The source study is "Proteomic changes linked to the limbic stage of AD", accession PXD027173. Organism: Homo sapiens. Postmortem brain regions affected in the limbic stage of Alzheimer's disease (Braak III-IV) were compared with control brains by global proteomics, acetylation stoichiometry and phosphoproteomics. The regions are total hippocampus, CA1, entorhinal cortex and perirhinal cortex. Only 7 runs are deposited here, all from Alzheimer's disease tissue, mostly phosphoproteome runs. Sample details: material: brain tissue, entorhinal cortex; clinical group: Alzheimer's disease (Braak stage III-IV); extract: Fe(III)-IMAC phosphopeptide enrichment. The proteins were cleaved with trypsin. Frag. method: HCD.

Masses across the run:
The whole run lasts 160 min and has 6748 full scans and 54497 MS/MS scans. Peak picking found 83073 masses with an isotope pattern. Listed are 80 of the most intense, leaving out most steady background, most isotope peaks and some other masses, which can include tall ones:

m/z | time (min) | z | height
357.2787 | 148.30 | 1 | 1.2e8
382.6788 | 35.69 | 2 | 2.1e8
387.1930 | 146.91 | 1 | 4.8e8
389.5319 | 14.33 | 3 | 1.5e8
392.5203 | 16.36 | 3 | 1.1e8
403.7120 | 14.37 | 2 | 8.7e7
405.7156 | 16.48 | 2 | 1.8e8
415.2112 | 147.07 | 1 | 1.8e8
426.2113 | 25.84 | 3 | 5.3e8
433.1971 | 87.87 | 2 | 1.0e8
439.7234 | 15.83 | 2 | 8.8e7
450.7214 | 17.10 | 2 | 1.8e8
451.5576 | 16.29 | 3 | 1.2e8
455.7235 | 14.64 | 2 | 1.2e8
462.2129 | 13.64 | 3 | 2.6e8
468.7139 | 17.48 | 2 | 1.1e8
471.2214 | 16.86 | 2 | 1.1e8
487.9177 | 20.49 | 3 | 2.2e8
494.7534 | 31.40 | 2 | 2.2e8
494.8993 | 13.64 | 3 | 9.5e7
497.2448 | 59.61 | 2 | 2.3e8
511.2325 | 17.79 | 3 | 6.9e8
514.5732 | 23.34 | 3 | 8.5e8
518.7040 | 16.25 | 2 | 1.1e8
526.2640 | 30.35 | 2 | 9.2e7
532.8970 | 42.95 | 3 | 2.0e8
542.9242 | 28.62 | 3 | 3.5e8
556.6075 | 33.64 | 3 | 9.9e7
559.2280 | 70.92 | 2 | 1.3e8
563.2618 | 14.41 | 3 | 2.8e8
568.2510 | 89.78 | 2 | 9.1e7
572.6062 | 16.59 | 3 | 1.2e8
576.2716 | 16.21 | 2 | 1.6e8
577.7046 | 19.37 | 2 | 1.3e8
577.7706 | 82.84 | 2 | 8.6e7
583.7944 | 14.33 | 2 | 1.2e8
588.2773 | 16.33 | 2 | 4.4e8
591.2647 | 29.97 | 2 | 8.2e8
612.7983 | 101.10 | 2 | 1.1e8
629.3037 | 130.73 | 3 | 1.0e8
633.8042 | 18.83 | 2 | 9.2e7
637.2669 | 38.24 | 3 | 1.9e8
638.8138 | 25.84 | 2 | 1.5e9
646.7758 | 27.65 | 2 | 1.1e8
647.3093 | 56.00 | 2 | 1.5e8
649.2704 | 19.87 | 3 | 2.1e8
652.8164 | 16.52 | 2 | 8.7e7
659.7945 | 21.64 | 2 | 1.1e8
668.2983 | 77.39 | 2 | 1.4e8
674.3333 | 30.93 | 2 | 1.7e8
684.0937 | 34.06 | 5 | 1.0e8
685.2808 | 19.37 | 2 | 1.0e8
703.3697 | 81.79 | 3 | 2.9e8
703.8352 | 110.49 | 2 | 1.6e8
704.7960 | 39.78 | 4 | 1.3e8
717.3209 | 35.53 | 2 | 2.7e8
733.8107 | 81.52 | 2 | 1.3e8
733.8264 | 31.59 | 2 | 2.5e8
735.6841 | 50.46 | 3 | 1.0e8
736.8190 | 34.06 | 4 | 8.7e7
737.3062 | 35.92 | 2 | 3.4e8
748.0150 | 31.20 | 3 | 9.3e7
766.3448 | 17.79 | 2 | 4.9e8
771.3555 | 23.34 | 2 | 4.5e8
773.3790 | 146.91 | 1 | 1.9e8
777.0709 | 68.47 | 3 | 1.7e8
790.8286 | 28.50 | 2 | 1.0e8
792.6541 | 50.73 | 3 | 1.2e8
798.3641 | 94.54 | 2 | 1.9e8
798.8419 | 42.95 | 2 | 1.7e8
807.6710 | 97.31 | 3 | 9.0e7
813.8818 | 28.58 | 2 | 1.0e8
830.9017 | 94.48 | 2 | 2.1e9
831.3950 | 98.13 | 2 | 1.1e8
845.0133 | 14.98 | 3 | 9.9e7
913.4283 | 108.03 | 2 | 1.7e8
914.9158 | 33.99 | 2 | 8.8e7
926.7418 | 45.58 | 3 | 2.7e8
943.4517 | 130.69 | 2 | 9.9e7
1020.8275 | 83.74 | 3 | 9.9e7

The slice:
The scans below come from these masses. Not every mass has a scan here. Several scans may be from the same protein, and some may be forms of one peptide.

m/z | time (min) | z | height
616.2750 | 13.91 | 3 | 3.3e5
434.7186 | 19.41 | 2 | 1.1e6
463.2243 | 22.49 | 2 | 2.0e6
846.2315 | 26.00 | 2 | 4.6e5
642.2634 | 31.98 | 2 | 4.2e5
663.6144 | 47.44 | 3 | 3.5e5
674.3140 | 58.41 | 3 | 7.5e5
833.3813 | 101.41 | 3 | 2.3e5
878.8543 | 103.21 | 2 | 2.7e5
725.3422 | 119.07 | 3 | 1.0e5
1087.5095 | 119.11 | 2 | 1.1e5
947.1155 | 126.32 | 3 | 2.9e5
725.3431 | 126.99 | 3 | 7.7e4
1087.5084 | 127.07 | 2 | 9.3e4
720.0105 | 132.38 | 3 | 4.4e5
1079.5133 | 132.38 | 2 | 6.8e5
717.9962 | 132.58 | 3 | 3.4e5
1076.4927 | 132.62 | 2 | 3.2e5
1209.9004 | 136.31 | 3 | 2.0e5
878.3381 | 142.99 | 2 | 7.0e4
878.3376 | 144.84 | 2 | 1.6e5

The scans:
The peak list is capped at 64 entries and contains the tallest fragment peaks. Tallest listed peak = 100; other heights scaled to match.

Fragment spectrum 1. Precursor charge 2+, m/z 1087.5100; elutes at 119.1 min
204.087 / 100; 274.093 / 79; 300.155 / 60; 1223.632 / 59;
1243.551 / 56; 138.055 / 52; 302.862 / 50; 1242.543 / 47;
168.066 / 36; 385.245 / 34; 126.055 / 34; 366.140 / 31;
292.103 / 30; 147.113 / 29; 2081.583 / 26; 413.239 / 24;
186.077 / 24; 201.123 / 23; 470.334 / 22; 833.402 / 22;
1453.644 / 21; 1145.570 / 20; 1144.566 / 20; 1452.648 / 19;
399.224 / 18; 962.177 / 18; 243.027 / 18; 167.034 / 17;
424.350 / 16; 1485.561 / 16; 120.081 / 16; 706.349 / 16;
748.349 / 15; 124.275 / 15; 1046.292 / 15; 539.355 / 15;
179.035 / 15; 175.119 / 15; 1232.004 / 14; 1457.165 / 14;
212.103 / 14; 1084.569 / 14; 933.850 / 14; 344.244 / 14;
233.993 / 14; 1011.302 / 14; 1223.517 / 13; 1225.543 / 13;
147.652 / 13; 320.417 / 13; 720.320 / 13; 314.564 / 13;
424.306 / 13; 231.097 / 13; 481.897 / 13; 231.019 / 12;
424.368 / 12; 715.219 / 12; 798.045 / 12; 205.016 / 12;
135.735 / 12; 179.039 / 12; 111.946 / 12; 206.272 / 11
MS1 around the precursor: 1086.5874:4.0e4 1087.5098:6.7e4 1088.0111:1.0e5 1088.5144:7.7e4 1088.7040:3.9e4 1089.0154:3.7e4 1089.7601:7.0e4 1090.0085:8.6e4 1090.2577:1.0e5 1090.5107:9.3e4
Ions assigned: 147.113 [y1 +K], 470.334 [y4 +PLL], 1242.543 [y11], 300.155 [b3 +AID], 413.239 [b4 +I], 833.402 [b7 +YEQ], 539.355 [y5-H3PO4], 1144.566 [y11-H3PO4], 1452.648 [y13-NH3], 385.245 [a4], 1145.570 [y11-H3PO4 isotope], 1243.551 [y11 isotope], 1453.644 [y13-NH3 isotope]
Suggested sequence: AIDIYEQVGTNAM[Oxidation]DS[Phospho]PLLK
Match confidence: good, 90%
From: Alpha-soluble NSF attachment protein (NAPA, P54920)

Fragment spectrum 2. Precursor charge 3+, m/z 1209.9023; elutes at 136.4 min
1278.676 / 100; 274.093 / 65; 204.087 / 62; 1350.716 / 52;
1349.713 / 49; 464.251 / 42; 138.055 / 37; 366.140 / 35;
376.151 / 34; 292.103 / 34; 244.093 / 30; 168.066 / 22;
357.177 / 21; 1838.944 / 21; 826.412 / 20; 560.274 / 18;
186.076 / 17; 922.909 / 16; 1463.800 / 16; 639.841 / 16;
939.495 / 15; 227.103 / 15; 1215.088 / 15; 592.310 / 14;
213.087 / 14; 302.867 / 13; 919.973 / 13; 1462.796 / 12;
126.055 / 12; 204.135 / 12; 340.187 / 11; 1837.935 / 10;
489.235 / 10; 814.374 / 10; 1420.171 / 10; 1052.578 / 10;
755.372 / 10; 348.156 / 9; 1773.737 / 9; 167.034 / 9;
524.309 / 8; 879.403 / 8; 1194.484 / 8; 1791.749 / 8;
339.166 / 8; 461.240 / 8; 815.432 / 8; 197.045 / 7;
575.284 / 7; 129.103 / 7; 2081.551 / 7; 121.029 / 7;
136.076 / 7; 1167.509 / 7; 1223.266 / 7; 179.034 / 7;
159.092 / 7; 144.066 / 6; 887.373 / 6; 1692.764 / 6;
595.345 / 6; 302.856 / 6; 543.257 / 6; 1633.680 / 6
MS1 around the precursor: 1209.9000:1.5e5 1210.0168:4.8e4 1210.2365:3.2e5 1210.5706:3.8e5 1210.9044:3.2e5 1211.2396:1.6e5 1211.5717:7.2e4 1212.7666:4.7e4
Ions assigned: 204.135 [y2 +GK], 464.251 [y4 +PY], 592.310 [y5 +Q], 755.372 [y6 +Y], 826.412 [y7 +A], 939.495 [y8 +I], 1052.578 [y9 +I], 1278.676 [y11 +PE], 639.841 [y11 2+], 1349.713 [y12 +A], 1462.796 [y13 +I], 1837.935 [y16 +PDY], 244.093 [b2 +EN], 357.177 [b3 +I], 543.257 [b4 +W], 814.374 [b7 +DGV], 129.103 [y1-H2O], 575.284 [y5-NH3], 339.166 [b3-H2O], 1692.764 [b15-H3PO4], 887.373 [b15-NH3 2+], 340.187 [internal PEI], 376.151 [internal PDY], 489.235 [internal PDYI], 524.309 [internal PEIIA], 560.274 [internal PDYIA], 136.076 [Y immonium], 159.092 [W immonium], 1350.716 [y12 isotope], 1463.800 [y13 isotope], 1838.944 [y16 isotope]
Suggested sequence: ENIWDGVTTKTFC[Carbamidomethyl]GT[Phospho]PDYIAPEIIAYQPYGK
Match confidence: tentative, 40%
Alternative assignments: ENIWDGVT[Phospho]TKTFC[Carbamidomethyl]GTPDYIAPEIIAYQPYGK (speculative, 25%); ENIWDGVTT[Phospho]KTFC[Carbamidomethyl]GTPDYIAPEIIAYQPYGK (speculative, 15%); ENIWDGVTTKT[Phospho]FC[Carbamidomethyl]GTPDYIAPEIIAYQPYGK (speculative, 15%)
Localization is not certain.
From: Protein kinase C beta type (PRKCB, P05771)

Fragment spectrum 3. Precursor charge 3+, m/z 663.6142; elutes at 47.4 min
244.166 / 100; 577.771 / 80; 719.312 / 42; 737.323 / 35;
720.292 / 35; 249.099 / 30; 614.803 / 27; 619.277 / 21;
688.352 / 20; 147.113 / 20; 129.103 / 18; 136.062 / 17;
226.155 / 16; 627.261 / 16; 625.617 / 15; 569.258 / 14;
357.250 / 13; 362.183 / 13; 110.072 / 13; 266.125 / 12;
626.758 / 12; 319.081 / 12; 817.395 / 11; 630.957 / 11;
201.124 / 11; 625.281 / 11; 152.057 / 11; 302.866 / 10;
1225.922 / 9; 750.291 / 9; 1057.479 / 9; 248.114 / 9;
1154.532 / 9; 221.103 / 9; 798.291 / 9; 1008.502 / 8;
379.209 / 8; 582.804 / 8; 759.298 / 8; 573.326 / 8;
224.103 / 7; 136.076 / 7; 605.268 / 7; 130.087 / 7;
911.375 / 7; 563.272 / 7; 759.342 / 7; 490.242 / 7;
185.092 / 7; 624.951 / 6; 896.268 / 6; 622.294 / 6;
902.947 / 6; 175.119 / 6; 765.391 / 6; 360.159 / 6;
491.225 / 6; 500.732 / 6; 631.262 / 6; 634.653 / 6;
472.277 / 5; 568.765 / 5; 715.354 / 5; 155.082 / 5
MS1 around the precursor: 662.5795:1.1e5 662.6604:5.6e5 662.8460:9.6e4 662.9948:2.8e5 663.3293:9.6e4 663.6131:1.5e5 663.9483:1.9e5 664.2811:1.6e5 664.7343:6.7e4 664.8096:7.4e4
Ions assigned: 147.113 [y1 +K], 244.166 [y2 +P], 357.250 [y3 +I], 472.277 [y4 +D], 573.326 [y5 +T], 688.352 [y6 +D], 817.395 [y7 +E], 626.758 [y11 2+], 266.125 [b2 +QH], 379.209 [b3 +L], 622.294 [b5 +EN], 737.323 [b6 +D], 129.103 [y1-H2O], 130.087 [y1-NH3], 226.155 [y2-H2O], 500.732 [y9-H3PO4 2+], 1057.479 [y10-H3PO4], 1154.532 [y11-H3PO4], 577.771 [y11-H3PO4 2+], 248.114 [b2-H2O], 249.099 [b2-NH3], 362.183 [b3-NH3], 490.242 [b4-H2O], 491.225 [b4-NH3], 605.268 [b5-NH3], 719.312 [b6-H2O], 720.292 [b6-NH3], 360.159 [b6-H2O 2+], 630.957 [precursor-H3PO4 3+], 155.082 [internal PG], 110.072 [H immonium], 627.261 [y11 2+ isotope]
Suggested sequence: QHLENDPGS[Phospho]NEDTDIPK
Match confidence: firm, 99%
From: Thioredoxin-like protein 1 (TXNL1, O43396)

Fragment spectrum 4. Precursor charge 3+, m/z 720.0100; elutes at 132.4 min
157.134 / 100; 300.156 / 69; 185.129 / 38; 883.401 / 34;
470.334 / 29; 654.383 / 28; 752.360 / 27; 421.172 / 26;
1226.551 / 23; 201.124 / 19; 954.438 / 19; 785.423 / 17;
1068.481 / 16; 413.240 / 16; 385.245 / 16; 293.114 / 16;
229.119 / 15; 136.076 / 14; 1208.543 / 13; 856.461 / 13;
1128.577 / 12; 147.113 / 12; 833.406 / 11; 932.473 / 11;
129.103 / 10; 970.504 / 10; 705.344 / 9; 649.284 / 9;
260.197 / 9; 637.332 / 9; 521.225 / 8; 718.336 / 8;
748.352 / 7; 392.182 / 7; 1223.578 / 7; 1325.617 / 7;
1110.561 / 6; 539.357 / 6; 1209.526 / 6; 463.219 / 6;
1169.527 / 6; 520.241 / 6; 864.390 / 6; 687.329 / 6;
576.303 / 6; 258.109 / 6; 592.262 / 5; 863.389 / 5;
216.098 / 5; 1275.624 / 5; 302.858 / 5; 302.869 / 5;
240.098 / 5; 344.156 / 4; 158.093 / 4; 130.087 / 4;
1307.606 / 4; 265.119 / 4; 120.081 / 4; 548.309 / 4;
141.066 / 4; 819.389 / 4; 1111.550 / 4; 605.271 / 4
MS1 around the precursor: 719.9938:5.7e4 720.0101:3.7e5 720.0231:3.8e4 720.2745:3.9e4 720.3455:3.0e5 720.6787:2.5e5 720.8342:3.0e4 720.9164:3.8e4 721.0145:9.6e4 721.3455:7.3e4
Relative to scan 1, this peptide measures about 16.00 Da lighter. The peaks in common include scan 1's b3, b4, b7, y1 and y4. Shifted by that mass: scan 1's y11 to 1226.551.
Ions assigned: 147.113 [y1 +K], 260.197 [y2 +L], 470.334 [y4 +PL], 637.332 [y5 +S[Phospho]], 752.360 [y6 +D], 883.401 [y7 +M], 954.438 [y8 +A], 1068.481 [y9 +N], 1169.527 [y10 +T], 1226.551 [y11 +G], 1325.617 [y12 +V], 185.129 [b2 +AI], 300.156 [b3 +D], 413.240 [b4 +I], 576.303 [b5 +Y], 705.344 [b6 +E], 833.406 [b7 +Q], 932.473 [b8 +V], 1275.624 [b12], 129.103 [y1-H2O], 130.087 [y1-NH3], 539.357 [y5-H3PO4], 654.383 [y6-H3PO4], 785.423 [y7-H3PO4], 856.461 [y8-H3PO4], 970.504 [y9-H3PO4], 1128.577 [y11-H3PO4], 1208.543 [y11-H2O], 1209.526 [y11-NH3], 605.271 [y11-NH3 2+], 1307.606 [y12-H2O], 718.336 [y13-H2O 2+], 864.390 [y15-H2O 2+], 687.329 [b6-H2O], 157.134 [a2], 385.245 [a4], 548.309 [a5], 201.124 [internal ID-CO], 216.098 [internal TN], 229.119 [internal ID], 240.098 [internal EQ-H2O], 258.109 [internal EQ], 265.119 [internal YE-CO], 293.114 [internal YE], 344.156 [internal GTNA], 392.182 [internal DIY], 421.172 [internal YEQ], 520.241 [internal YEQV], 521.225 [internal DIYE], 136.076 [Y immonium]
Suggested sequence: AIDIYEQVGTNAMDS[Phospho]PLLK
Match confidence: firm, 99%
From: Alpha-soluble NSF attachment protein (NAPA, P54920)

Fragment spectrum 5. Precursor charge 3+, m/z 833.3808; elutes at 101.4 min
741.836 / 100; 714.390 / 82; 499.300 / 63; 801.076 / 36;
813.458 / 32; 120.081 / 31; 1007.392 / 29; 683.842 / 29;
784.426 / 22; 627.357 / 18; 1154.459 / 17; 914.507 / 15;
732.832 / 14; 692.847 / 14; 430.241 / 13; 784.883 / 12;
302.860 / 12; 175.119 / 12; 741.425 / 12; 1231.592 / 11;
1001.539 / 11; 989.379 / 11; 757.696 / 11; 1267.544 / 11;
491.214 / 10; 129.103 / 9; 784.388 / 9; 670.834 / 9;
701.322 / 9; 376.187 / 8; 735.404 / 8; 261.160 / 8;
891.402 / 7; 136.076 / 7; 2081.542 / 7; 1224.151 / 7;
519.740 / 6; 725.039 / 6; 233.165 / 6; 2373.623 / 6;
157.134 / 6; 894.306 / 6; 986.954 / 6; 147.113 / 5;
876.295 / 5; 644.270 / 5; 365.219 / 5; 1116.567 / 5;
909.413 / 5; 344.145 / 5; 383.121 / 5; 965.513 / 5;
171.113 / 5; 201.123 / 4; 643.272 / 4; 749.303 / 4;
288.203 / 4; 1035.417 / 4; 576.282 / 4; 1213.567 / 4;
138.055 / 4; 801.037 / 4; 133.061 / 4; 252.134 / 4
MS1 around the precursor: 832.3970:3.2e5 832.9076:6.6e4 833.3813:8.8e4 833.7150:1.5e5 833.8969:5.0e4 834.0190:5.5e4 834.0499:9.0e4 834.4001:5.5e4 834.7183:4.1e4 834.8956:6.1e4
Ions assigned: 175.119 [y1 +R], 288.203 [y2 +L], 499.300 [y4 +PN], 627.357 [y5 +Q], 714.390 [y6 +S], 813.458 [y7 +V], 914.507 [y8 +T], 1001.539 [y9 +S], 1116.567 [y10 +D], 1231.592 [y11 +D], 894.306 [b7], 1007.392 [b8 +I], 1154.459 [b9 +F], 1267.544 [b10 +L], 749.303 [b12 2+ +DD], 876.295 [b7-H2O], 989.379 [b8-H2O], 201.123 [internal TV], 233.165 [internal IF-CO], 261.160 [internal IF], 344.145 [internal LDD], 376.187 [internal FLD], 491.214 [internal FLDD], 120.081 [F immonium], 136.076 [Y immonium]
Suggested sequence: KY[Phospho]SSC[Carbamidomethyl]STIFLDDSTVSQPNLR
Match confidence: speculative, 35%
Alternative assignments: KYSS[Phospho]C[Carbamidomethyl]STIFLDDSTVSQPNLR (speculative, 25%); KYS[Phospho]SC[Carbamidomethyl]STIFLDDSTVSQPNLR (speculative, 25%); KYSSC[Carbamidomethyl]S[Phospho]TIFLDDSTVSQPNLR (speculative, 10%)
Localization is not certain.
From: Cyclin-Y-like protein 1 (CCNYL1, Q8N7R7)

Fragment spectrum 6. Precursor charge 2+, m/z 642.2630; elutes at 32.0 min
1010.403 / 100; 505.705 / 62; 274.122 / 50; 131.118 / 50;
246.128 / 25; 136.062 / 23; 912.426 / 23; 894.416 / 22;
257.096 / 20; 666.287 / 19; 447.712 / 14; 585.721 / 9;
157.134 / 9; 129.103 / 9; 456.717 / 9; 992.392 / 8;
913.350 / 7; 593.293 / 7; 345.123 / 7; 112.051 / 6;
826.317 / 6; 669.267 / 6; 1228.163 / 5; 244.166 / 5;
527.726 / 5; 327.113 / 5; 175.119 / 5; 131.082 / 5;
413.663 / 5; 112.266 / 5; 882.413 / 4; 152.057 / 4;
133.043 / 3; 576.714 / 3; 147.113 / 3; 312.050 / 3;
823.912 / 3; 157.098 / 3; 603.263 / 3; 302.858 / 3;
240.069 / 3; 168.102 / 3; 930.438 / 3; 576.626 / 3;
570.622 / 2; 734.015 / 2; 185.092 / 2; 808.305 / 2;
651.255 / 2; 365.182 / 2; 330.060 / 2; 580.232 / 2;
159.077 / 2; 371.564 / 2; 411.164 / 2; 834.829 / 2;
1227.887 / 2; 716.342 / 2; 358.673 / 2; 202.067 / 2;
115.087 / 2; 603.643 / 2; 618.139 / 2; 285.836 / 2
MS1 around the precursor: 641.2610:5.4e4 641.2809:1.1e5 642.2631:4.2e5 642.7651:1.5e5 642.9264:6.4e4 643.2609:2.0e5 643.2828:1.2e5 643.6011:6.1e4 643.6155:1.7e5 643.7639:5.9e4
Ions assigned: 147.113 [y1 +K], 244.166 [y2 +P], 411.164 [y3 +S[Phospho]], 666.287 [y6 +PAS], 826.317 [y7 +C[Carbamidomethyl]], 413.663 [y7 2+], 913.350 [y8 +S], 1010.403 [y9 +P], 505.705 [y9 2+], 585.721 [y10 2+ +C[Carbamidomethyl]], 274.122 [b2 +LC[Carbamidomethyl]], 129.103 [y1-H2O], 808.305 [y7-H2O], 912.426 [y9-H3PO4], 992.392 [y9-H2O], 456.717 [y9-H3PO4 2+], 576.714 [y10-H2O 2+], 246.128 [a2], 131.082 [internal AS-CO], 157.098 [internal PS-CO], 159.077 [internal AS], 185.092 [internal PS], 327.113 [internal C[Carbamidomethyl]PS-H2O], 345.123 [internal C[Carbamidomethyl]PS], 133.043 [C(cam) immonium]
Suggested sequence: LC[Carbamidomethyl]PSC[Carbamidomethyl]PASS[Phospho]PK
Match confidence: firm, 98%
From: Insulin receptor substrate 2 (IRS2, Q9Y4H2)

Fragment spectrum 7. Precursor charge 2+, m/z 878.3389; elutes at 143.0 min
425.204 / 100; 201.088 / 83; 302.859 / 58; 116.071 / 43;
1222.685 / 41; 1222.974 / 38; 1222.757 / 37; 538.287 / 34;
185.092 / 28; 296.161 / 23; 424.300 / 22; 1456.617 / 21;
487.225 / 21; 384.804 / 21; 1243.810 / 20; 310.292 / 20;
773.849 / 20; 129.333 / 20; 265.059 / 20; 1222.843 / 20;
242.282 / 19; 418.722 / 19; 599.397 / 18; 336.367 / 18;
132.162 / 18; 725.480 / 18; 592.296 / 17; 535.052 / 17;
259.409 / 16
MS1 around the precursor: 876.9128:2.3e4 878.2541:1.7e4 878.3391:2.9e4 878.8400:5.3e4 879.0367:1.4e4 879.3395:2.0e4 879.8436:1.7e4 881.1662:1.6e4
Ions assigned: 116.071 [y1 +P], 296.161 [b3 +[Gln->pyro-Glu]-QLA], 425.204 [b4 +E], 538.287 [b5 +L], 185.092 [y2-H3PO4], 265.059 [y2-H2O]
Suggested sequence: [Gln->pyro-Glu]-QLAELETEDGM[Oxidation]QES[Phospho]P
Match confidence: good, 85%
From: Myotubularin-related protein 9 (MTMR9, Q96QG7)

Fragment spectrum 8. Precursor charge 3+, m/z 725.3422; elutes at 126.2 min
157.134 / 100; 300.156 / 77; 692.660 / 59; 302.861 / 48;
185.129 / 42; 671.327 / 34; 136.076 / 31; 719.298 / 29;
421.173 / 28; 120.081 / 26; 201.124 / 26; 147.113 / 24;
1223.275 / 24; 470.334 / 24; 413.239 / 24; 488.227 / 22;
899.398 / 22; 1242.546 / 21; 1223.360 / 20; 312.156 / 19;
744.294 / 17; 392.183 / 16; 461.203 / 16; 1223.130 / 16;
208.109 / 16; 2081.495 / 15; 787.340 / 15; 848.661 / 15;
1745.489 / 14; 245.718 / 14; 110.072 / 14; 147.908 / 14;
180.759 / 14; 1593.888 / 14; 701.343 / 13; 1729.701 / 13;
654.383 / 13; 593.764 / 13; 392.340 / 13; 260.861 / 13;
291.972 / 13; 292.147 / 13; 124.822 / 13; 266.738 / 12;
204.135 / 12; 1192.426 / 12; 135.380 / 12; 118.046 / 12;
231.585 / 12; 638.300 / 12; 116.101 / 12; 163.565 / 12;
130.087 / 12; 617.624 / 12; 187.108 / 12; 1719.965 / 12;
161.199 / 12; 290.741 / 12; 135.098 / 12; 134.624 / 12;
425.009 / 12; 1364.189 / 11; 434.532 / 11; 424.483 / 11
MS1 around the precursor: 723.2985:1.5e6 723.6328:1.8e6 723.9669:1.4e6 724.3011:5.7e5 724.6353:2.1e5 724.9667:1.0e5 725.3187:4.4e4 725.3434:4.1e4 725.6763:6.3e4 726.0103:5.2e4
The same neutral mass as scan 1, at another charge, but 7 min later. Recurring here: scan 1's b3, b4, y1, y4 and y11.
Ions assigned: 147.113 [y1 +K], 470.334 [y4 +PLL], 899.398 [y7 +M[Oxidation]DS[Phospho]], 1242.546 [y11], 185.129 [b2 +AI], 300.156 [b3 +D], 413.239 [b4 +I], 130.087 [y1-NH3], 654.383 [y6-H3PO4], 157.134 [a2], 392.183 [internal DIY], 421.173 [internal YEQ], 136.076 [Y immonium]
Suggested sequence: AIDIYEQVGTNAM[Oxidation]DS[Phospho]PLLK
Match confidence: good, 90%
From: Alpha-soluble NSF attachment protein (NAPA, P54920)

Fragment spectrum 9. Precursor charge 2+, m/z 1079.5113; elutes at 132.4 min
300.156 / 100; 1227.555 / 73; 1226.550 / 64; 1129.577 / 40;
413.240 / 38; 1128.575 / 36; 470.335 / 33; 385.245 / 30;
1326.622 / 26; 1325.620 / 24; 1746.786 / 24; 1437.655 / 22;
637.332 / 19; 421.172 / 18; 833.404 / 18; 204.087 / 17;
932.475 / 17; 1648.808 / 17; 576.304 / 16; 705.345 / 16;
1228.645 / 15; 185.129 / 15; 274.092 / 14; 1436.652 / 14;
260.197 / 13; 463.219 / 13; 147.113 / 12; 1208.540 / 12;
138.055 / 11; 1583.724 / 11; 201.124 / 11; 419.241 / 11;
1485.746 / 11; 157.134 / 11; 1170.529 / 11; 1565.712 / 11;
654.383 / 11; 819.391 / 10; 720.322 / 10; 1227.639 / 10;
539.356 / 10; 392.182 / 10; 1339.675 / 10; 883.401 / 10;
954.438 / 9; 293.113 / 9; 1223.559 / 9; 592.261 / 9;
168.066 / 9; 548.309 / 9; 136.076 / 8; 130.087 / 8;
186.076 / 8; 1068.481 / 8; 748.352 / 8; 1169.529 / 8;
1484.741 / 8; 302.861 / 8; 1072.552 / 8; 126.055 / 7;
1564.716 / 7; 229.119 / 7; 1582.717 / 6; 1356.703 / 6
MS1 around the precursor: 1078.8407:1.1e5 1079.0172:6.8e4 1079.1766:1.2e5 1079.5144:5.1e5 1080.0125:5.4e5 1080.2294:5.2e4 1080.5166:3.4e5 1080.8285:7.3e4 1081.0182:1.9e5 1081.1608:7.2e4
The same neutral mass as scan 4, at another charge and at about the same time. The peaks in common include that scan's y4, y5, y7, y8, y9, y10, y11 and y12.
Ions assigned: 147.113 [y1 +K], 260.197 [y2 +L], 470.335 [y4 +PL], 637.332 [y5 +S[Phospho]], 883.401 [y7 +MD], 954.438 [y8 +A], 1068.481 [y9 +N], 1169.529 [y10 +T], 1226.550 [y11 +G], 1325.620 [y12 +V], 1582.717 [y14 +EQ], 185.129 [b2 +AI], 300.156 [b3 +D], 413.240 [b4 +I], 576.304 [b5 +Y], 705.345 [b6 +E], 833.404 [b7 +Q], 932.475 [b8 +V], 130.087 [y1-NH3], 539.356 [y5-H3PO4], 654.383 [y6-H3PO4], 1128.575 [y11-H3PO4], 1208.540 [y11-H2O], 1227.639 [y12-H3PO4], 1436.652 [y13-NH3], 1484.741 [y14-H3PO4], 1564.716 [y14-H2O], 157.134 [a2], 385.245 [a4], 548.309 [a5], 201.124 [internal ID-CO], 229.119 [internal ID], 293.113 [internal YE], 392.182 [internal DIY], 421.172 [internal YEQ], 136.076 [Y immonium], 1129.577 [y11-H3PO4 isotope], 1170.529 [y10 isotope], 1227.555 [y11 isotope], 1228.645 [y12-H3PO4 isotope], 1326.622 [y12 isotope], 1437.655 [y13-NH3 isotope], 1485.746 [y14-H3PO4 isotope], 1565.712 [y14-H2O isotope], 1583.724 [y14 isotope]
Suggested sequence: AIDIYEQVGTNAMDS[Phospho]PLLK
Match confidence: firm, 99%
From: Alpha-soluble NSF attachment protein (NAPA, P54920)

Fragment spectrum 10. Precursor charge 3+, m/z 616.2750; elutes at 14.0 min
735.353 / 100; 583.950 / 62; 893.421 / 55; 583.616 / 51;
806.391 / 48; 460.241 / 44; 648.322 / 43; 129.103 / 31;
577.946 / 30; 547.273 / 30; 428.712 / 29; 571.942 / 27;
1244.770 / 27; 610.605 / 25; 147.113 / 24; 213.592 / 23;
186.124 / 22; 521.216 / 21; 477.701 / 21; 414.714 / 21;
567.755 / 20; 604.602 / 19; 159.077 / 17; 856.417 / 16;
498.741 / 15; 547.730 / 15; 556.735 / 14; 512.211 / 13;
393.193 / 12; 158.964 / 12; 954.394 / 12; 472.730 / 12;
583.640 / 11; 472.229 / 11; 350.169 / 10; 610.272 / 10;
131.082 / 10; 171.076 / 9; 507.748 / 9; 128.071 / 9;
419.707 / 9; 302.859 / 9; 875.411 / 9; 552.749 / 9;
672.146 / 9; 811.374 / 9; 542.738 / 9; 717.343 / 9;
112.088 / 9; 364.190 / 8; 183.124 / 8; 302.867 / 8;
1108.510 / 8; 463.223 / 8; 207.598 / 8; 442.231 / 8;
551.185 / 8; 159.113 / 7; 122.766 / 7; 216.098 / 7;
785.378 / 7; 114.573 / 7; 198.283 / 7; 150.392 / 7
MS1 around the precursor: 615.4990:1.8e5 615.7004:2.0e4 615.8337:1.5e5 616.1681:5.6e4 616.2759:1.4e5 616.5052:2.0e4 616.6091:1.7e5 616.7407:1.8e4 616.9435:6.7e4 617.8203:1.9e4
Ions assigned: 147.113 [y1 +K], 460.241 [y4 +PSE], 547.273 [y5 +S], 648.322 [y6 +T], 735.353 [y7 +S], 806.391 [y8 +A], 893.421 [y9 +S], 1108.510 [y12 +SGA], 186.124 [b2 +KG], 954.394 [b9], 477.701 [b9 2+], 521.216 [b10 2+ +S], 556.735 [b11 2+ +A], 129.103 [y1-H2O], 442.231 [y4-H2O], 717.343 [y7-H2O], 875.411 [y9-H2O], 785.378 [b8-H3PO4], 393.193 [b8-H3PO4 2+], 856.417 [b9-H3PO4], 428.712 [b9-H3PO4 2+], 472.229 [b10-H3PO4 2+], 512.211 [b10-H2O 2+], 507.748 [b11-H3PO4 2+], 547.730 [b11-H2O 2+], 583.616 [precursor-H3PO4 3+], 610.605 [precursor-NH3 3+], 131.082 [internal AS-CO], 159.077 [internal AS], 216.098 [internal SGA], 472.730 [b10-H3PO4 2+ isotope], 583.950 [precursor-H3PO4 3+ isotope]
Suggested sequence: KGS[Phospho]KEESGASASTSPSEK
Match confidence: good, 85%
Alternative assignments: KGSKEES[Phospho]GASASTSPSEK (speculative, 15%)
Localization is not certain.
From: OTU domain-containing protein 7A (OTUD7A, Q8TE49)

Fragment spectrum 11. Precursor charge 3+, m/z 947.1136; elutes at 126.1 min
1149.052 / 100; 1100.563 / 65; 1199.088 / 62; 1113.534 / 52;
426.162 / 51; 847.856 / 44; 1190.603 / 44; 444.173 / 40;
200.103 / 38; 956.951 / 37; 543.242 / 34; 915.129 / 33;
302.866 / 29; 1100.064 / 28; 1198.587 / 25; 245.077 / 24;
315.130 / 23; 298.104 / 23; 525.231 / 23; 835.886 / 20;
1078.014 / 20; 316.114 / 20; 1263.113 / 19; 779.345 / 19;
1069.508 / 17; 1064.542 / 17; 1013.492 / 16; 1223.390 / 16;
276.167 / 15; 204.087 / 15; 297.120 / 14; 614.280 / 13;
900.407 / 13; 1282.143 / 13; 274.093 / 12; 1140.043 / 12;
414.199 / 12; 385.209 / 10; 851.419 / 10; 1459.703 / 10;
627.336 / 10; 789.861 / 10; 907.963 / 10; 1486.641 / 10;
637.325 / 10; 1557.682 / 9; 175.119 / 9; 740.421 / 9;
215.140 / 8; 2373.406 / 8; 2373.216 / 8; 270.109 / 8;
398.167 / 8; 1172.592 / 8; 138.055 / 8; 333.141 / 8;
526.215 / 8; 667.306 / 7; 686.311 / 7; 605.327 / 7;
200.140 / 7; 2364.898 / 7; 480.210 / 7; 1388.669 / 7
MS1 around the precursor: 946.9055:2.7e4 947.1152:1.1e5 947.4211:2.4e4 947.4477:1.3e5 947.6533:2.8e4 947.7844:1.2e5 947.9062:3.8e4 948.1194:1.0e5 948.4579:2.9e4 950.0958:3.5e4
Ions assigned: 175.119 [y1 +R], 276.167 [y2 +T], 605.327 [y5 +SLE], 1190.603 [y11], 686.311 [y12 2+ +T[Phospho]], 1486.641 [y13 +D], 1557.682 [y14 +A], 779.345 [y14 2+], 835.886 [y15 2+ +I], 900.407 [y16 2+ +E], 956.951 [y17 2+ +L], 1013.492 [y18 2+ +I], 1078.014 [y19 2+ +E], 1113.534 [y20 2+ +A], 1149.052 [y21 2+ +A], 1198.587 [y22 2+ +V], 245.077 [b2 +ED], 316.114 [b3 +A], 444.173 [b4 +Q], 543.242 [b5 +V], 614.280 [b6 +A], 1172.592 [y11-H2O], 637.325 [y12-H3PO4 2+], 1388.669 [y13-H3PO4], 1459.703 [y14-H3PO4], 851.419 [y16-H3PO4 2+], 907.963 [y17-H3PO4 2+], 1069.508 [y19-NH3 2+], 1064.542 [y20-H3PO4 2+], 1100.064 [y21-H3PO4 2+], 1140.043 [y21-H2O 2+], 298.104 [b3-H2O], 426.162 [b4-H2O], 525.231 [b5-H2O], 526.215 [b5-NH3], 667.306 [b7-H2O], 200.103 [internal AQ], 315.130 [internal DAQ], 385.209 [internal AAEI], 414.199 [internal DAQV], 1100.563 [y21-H3PO4 2+ isotope], 1199.088 [y22 2+ isotope]
Suggested sequence: EDAQVAAEILEIADT[Phospho]PSGDKTSLETR
Match confidence: firm, 98%
From: Annexin A6 (ANXA6, P08133)

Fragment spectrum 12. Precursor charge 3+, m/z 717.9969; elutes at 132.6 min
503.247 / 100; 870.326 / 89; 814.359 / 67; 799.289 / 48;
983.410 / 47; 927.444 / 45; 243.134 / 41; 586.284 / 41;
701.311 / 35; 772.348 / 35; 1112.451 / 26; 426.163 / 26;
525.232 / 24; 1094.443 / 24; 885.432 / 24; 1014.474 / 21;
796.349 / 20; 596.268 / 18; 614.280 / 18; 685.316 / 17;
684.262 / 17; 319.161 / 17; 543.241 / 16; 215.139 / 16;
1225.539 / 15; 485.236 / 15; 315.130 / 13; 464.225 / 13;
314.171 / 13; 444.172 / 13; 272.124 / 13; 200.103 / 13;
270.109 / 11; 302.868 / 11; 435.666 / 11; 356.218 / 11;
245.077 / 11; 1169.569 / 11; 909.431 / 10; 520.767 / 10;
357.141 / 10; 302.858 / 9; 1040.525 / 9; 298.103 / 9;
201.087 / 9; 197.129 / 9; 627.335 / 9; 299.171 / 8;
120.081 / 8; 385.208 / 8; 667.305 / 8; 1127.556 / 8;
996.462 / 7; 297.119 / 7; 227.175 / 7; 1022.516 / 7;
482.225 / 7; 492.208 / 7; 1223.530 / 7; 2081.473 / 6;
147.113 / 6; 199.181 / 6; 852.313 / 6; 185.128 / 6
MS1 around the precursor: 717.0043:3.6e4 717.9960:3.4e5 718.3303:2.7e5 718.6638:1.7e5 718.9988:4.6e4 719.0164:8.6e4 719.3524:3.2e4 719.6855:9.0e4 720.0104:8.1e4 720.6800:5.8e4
Relative to scan 11, this peptide measures about 687.35 Da lighter. The peaks in common include scan 11's b2, b4, b5 and b6. Moved by the same mass, divided by the ion's charge: that scan's y11 to 503.247 (y5 here), y13 to 799.289 (y7 here), y14 to 870.326 (y8 here), y14 2+ to 435.666 (y8 2+ here), y15 2+ to 492.208 (y9 2+ here).
Ions assigned: 147.113 [y1 +K], 319.161 [y3 +GD], 503.247 [y5 +PS], 684.262 [y6 +T[Phospho]], 799.289 [y7 +D], 870.326 [y8 +A], 435.666 [y8 2+], 983.410 [y9 +I], 492.208 [y9 2+], 1112.451 [y10 +E], 1225.539 [y11 +L], 245.077 [b2 +ED], 444.172 [b4 +AQ], 543.241 [b5 +V], 614.280 [b6 +A], 685.316 [b7 +A], 814.359 [b8 +E], 927.444 [b9 +I], 1040.525 [b10 +L], 1169.569 [b11 +E], 485.236 [y5-H2O], 586.284 [y6-H3PO4], 701.311 [y7-H3PO4], 772.348 [y8-H3PO4], 852.313 [y8-H2O], 885.432 [y9-H3PO4], 1014.474 [y10-H3PO4], 1094.443 [y10-H2O], 1127.556 [y11-H3PO4], 298.103 [b3-H2O], 426.163 [b4-H2O], 525.232 [b5-H2O], 596.268 [b6-H2O], 667.305 [b7-H2O], 796.349 [b8-H2O], 909.431 [b9-H2O], 1022.516 [b10-H2O], 185.128 [internal IA], 199.181 [internal IL-CO], 200.103 [internal AQ], 201.087 [internal AE], 215.139 [internal EI-CO], 227.175 [internal IL], 243.134 [internal EI], 272.124 [internal AAE], 299.171 [internal AQV], 314.171 [internal AEI], 315.130 [internal DAQ], 356.218 [internal EIL], 357.141 [internal PSGD], 385.208 [internal AAEI]
Suggested sequence: EDAQVAAEILEIADT[Phospho]PSGDK
Match confidence: good, 95%
From: Annexin A6 (ANXA6, P08133)

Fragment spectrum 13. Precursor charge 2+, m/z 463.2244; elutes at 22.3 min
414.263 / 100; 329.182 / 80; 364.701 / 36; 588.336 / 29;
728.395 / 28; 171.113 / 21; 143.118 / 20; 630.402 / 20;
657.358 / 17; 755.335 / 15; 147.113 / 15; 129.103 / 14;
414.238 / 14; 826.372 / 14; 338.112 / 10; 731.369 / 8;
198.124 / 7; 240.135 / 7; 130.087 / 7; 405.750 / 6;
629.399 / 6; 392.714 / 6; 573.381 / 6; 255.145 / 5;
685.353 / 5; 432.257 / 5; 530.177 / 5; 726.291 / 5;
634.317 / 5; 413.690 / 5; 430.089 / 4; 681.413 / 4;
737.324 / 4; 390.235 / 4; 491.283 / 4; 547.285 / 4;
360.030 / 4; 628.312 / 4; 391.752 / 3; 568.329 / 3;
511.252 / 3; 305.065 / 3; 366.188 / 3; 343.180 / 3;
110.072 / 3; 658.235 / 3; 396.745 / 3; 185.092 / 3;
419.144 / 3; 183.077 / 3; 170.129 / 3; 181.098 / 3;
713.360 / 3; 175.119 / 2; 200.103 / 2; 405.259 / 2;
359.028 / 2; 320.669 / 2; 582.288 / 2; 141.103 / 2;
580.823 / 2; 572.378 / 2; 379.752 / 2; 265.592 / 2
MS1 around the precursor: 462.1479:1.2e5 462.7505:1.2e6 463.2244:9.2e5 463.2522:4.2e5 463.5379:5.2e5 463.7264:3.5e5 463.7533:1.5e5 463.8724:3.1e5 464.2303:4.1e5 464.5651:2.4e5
Ions assigned: 147.113 [y1 +K], 390.235 [y4 +SGV], 491.283 [y5 +T], 588.336 [y6 +P], 755.335 [y7 +S[Phospho]], 826.372 [y8 +A], 413.690 [y8 2+], 171.113 [b2 +VA], 338.112 [b3 +S[Phospho]], 129.103 [y1-H2O], 130.087 [y1-NH3], 657.358 [y7-H3PO4], 737.324 [y7-H2O], 329.182 [y7-H3PO4 2+], 728.395 [y8-H3PO4], 364.701 [y8-H3PO4 2+], 240.135 [b3-H3PO4], 582.288 [b7-H3PO4], 143.118 [a2], 414.238 [precursor-H3PO4 2+]
Suggested sequence: VAS[Phospho]PTSGVK
Match confidence: firm, 99%
From: Insulin receptor substrate 2 (IRS2, Q9Y4H2)

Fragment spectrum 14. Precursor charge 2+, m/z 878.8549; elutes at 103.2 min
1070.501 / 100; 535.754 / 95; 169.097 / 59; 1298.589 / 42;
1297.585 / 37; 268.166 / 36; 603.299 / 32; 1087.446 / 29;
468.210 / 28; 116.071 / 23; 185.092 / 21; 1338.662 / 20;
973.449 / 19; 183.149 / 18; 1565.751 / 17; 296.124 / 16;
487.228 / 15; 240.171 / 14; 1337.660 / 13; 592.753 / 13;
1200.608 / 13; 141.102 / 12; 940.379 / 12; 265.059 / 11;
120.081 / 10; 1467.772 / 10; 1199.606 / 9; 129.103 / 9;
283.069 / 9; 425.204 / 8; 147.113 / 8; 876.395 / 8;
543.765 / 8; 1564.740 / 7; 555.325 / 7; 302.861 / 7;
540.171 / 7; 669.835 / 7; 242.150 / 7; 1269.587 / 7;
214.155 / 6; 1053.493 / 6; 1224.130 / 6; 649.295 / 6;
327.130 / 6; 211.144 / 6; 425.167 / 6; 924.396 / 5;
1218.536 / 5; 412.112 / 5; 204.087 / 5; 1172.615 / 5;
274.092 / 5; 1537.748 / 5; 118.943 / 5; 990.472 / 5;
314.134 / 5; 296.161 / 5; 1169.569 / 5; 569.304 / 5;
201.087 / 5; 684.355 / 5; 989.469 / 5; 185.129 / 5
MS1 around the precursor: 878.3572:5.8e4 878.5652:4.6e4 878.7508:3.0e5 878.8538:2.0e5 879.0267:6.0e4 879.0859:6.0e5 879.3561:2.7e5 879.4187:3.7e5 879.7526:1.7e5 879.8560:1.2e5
Ions assigned: 116.071 [y1 +P], 283.069 [y2 +S[Phospho]], 412.112 [y3 +E], 540.171 [y4 +Q], 242.150 [b2 +QL], 684.355 [b6], 185.092 [y2-H3PO4], 265.059 [y2-H2O], 314.134 [y3-H3PO4], 296.161 [b3-NH3], 425.204 [b4-NH3], 214.155 [a2]
Suggested sequence: QLAELETEDGMQES[Phospho]P
Match confidence: good, 90%
From: Myotubularin-related protein 9 (MTMR9, Q96QG7)

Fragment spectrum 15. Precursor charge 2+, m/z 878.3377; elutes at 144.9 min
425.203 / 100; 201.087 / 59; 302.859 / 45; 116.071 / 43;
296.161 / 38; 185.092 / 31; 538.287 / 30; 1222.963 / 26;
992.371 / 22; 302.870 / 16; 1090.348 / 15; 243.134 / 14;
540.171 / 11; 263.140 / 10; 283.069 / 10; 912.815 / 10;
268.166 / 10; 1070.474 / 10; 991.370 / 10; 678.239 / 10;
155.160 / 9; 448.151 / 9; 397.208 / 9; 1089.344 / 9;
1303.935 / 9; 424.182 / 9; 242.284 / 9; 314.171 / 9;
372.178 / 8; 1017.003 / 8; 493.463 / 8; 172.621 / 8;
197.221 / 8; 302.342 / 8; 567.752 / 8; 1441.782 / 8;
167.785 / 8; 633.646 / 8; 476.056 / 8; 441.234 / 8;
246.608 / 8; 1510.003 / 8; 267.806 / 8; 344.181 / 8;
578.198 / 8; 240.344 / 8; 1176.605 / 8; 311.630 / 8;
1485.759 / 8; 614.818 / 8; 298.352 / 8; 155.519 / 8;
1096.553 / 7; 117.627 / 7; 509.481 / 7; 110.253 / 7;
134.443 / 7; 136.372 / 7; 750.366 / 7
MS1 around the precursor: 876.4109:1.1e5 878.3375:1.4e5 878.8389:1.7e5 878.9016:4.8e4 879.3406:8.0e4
The same precursor as scan 7, but 2 min later. The peaks in common include scan 7's b3, b4, b5 and y1.
Ions assigned: 116.071 [y1 +P], 283.069 [y2 +S[Phospho]], 540.171 [y4 +QE], 1089.344 [y9], 296.161 [b3 +[Gln->pyro-Glu]-QLA], 425.203 [b4 +E], 538.287 [b5 +L], 185.092 [y2-H3PO4], 991.370 [y9-H3PO4], 750.366 [b7-H2O], 268.166 [a3], 397.208 [a4], 314.171 [internal LAE], 344.181 [internal LET], 372.178 [internal ELE], 448.151 [internal DGM[Oxidation]Q]
Suggested sequence: [Gln->pyro-Glu]-QLAELETEDGM[Oxidation]QES[Phospho]P
Match confidence: firm, 99%
From: Myotubularin-related protein 9 (MTMR9, Q96QG7)

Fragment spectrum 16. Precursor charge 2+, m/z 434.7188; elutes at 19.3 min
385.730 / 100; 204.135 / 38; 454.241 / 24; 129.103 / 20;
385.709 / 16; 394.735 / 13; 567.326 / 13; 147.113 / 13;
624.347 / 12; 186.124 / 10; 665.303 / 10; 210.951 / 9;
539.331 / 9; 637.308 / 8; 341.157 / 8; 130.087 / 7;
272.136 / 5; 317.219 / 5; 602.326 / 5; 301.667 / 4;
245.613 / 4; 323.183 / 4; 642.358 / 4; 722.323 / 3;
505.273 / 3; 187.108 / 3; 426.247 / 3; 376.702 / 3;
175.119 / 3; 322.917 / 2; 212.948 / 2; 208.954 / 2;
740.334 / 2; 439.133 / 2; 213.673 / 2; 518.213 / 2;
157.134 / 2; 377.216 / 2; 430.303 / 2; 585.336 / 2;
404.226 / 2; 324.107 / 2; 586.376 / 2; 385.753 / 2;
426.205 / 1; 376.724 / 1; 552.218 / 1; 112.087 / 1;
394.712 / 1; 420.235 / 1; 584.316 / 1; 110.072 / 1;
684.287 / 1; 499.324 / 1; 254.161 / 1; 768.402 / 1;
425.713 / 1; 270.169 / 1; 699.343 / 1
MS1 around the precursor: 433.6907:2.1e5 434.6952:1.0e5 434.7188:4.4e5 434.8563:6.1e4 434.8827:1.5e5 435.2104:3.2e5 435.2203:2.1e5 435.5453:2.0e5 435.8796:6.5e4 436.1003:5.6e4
Ions assigned: 147.113 [y1 +K], 204.135 [y2 +G], 317.219 [y3 +I], 430.303 [y4 +I], 272.136 [b2 +RD], 439.133 [b3 +S[Phospho]], 552.218 [b4 +I], 665.303 [b5 +I], 722.323 [b6 +G], 129.103 [y1-H2O], 130.087 [y1-NH3], 186.124 [y2-H2O], 187.108 [y2-NH3], 499.324 [y5-H3PO4], 341.157 [b3-H3PO4], 454.241 [b4-H3PO4], 567.326 [b5-H3PO4], 624.347 [b6-H3PO4], 637.308 [a5], 385.730 [precursor-H3PO4 2+], 425.713 [precursor-H2O 2+], 426.205 [precursor-NH3 2+], 112.087 [R-NH3 immonium]
Suggested sequence: RDS[Phospho]IIGK
Match confidence: firm, 99%
From: Ras GTPase-activating protein 3 (RASA3, Q14644)

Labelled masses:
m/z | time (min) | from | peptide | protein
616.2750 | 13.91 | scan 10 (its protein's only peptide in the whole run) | KGS[Phospho]KEESGASASTSPSEK (site uncertain) | OTUD7A (rests on one peptide)
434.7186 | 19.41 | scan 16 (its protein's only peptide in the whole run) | RDS[Phospho]IIGK | RASA3 (rests on one peptide)
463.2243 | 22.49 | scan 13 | VAS[Phospho]PTSGVK | IRS2
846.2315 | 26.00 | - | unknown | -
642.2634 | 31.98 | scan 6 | LC[Carbamidomethyl]PSC[Carbamidomethyl]PASS[Phospho]PK | IRS2
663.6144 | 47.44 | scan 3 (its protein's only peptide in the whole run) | QHLENDPGS[Phospho]NEDTDIPK | TXNL1 (rests on one peptide)
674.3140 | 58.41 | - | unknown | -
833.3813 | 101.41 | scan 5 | KY[Phospho]SSC[Carbamidomethyl]STIFLDDSTVSQPNLR (site uncertain) | CCNYL1
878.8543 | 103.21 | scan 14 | QLAELETEDGMQES[Phospho]P | MTMR9
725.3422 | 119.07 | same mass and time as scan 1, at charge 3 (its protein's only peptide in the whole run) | AIDIYEQVGTNAM[Oxidation]DS[Phospho]PLLK | NAPA (rests on one peptide)
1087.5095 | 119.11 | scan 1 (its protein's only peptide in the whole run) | AIDIYEQVGTNAM[Oxidation]DS[Phospho]PLLK | NAPA (rests on one peptide)
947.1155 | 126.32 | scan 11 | EDAQVAAEILEIADT[Phospho]PSGDKTSLETR | ANXA6
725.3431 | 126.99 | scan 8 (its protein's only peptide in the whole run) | AIDIYEQVGTNAM[Oxidation]DS[Phospho]PLLK | NAPA (rests on one peptide)
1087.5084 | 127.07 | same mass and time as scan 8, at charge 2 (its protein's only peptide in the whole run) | AIDIYEQVGTNAM[Oxidation]DS[Phospho]PLLK | NAPA (rests on one peptide)
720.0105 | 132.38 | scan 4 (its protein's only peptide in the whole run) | AIDIYEQVGTNAMDS[Phospho]PLLK | NAPA (rests on one peptide)
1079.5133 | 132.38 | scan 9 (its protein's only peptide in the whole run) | AIDIYEQVGTNAMDS[Phospho]PLLK | NAPA (rests on one peptide)
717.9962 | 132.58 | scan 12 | EDAQVAAEILEIADT[Phospho]PSGDK | ANXA6
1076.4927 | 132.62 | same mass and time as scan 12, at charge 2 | EDAQVAAEILEIADT[Phospho]PSGDK | ANXA6
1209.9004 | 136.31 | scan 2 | ENIWDGVTTKTFC[Carbamidomethyl]GT[Phospho]PDYIAPEIIAYQPYGK (site uncertain) | PRKCB
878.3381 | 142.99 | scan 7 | [Gln->pyro-Glu]-QLAELETEDGM[Oxidation]QES[Phospho]P | MTMR9
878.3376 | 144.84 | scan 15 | [Gln->pyro-Glu]-QLAELETEDGM[Oxidation]QES[Phospho]P | MTMR9

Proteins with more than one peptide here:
- Scans 6 and 13: 2 peptides of Insulin receptor substrate 2 (IRS2, Q9Y4H2). These scans cover residues 612-622 and 1098-1106 of its 1338 residues.
- Scans 11 and 12: 2 peptides of Annexin A6 (ANXA6, P08133). These scans cover residues 521-546 of its 673 residues.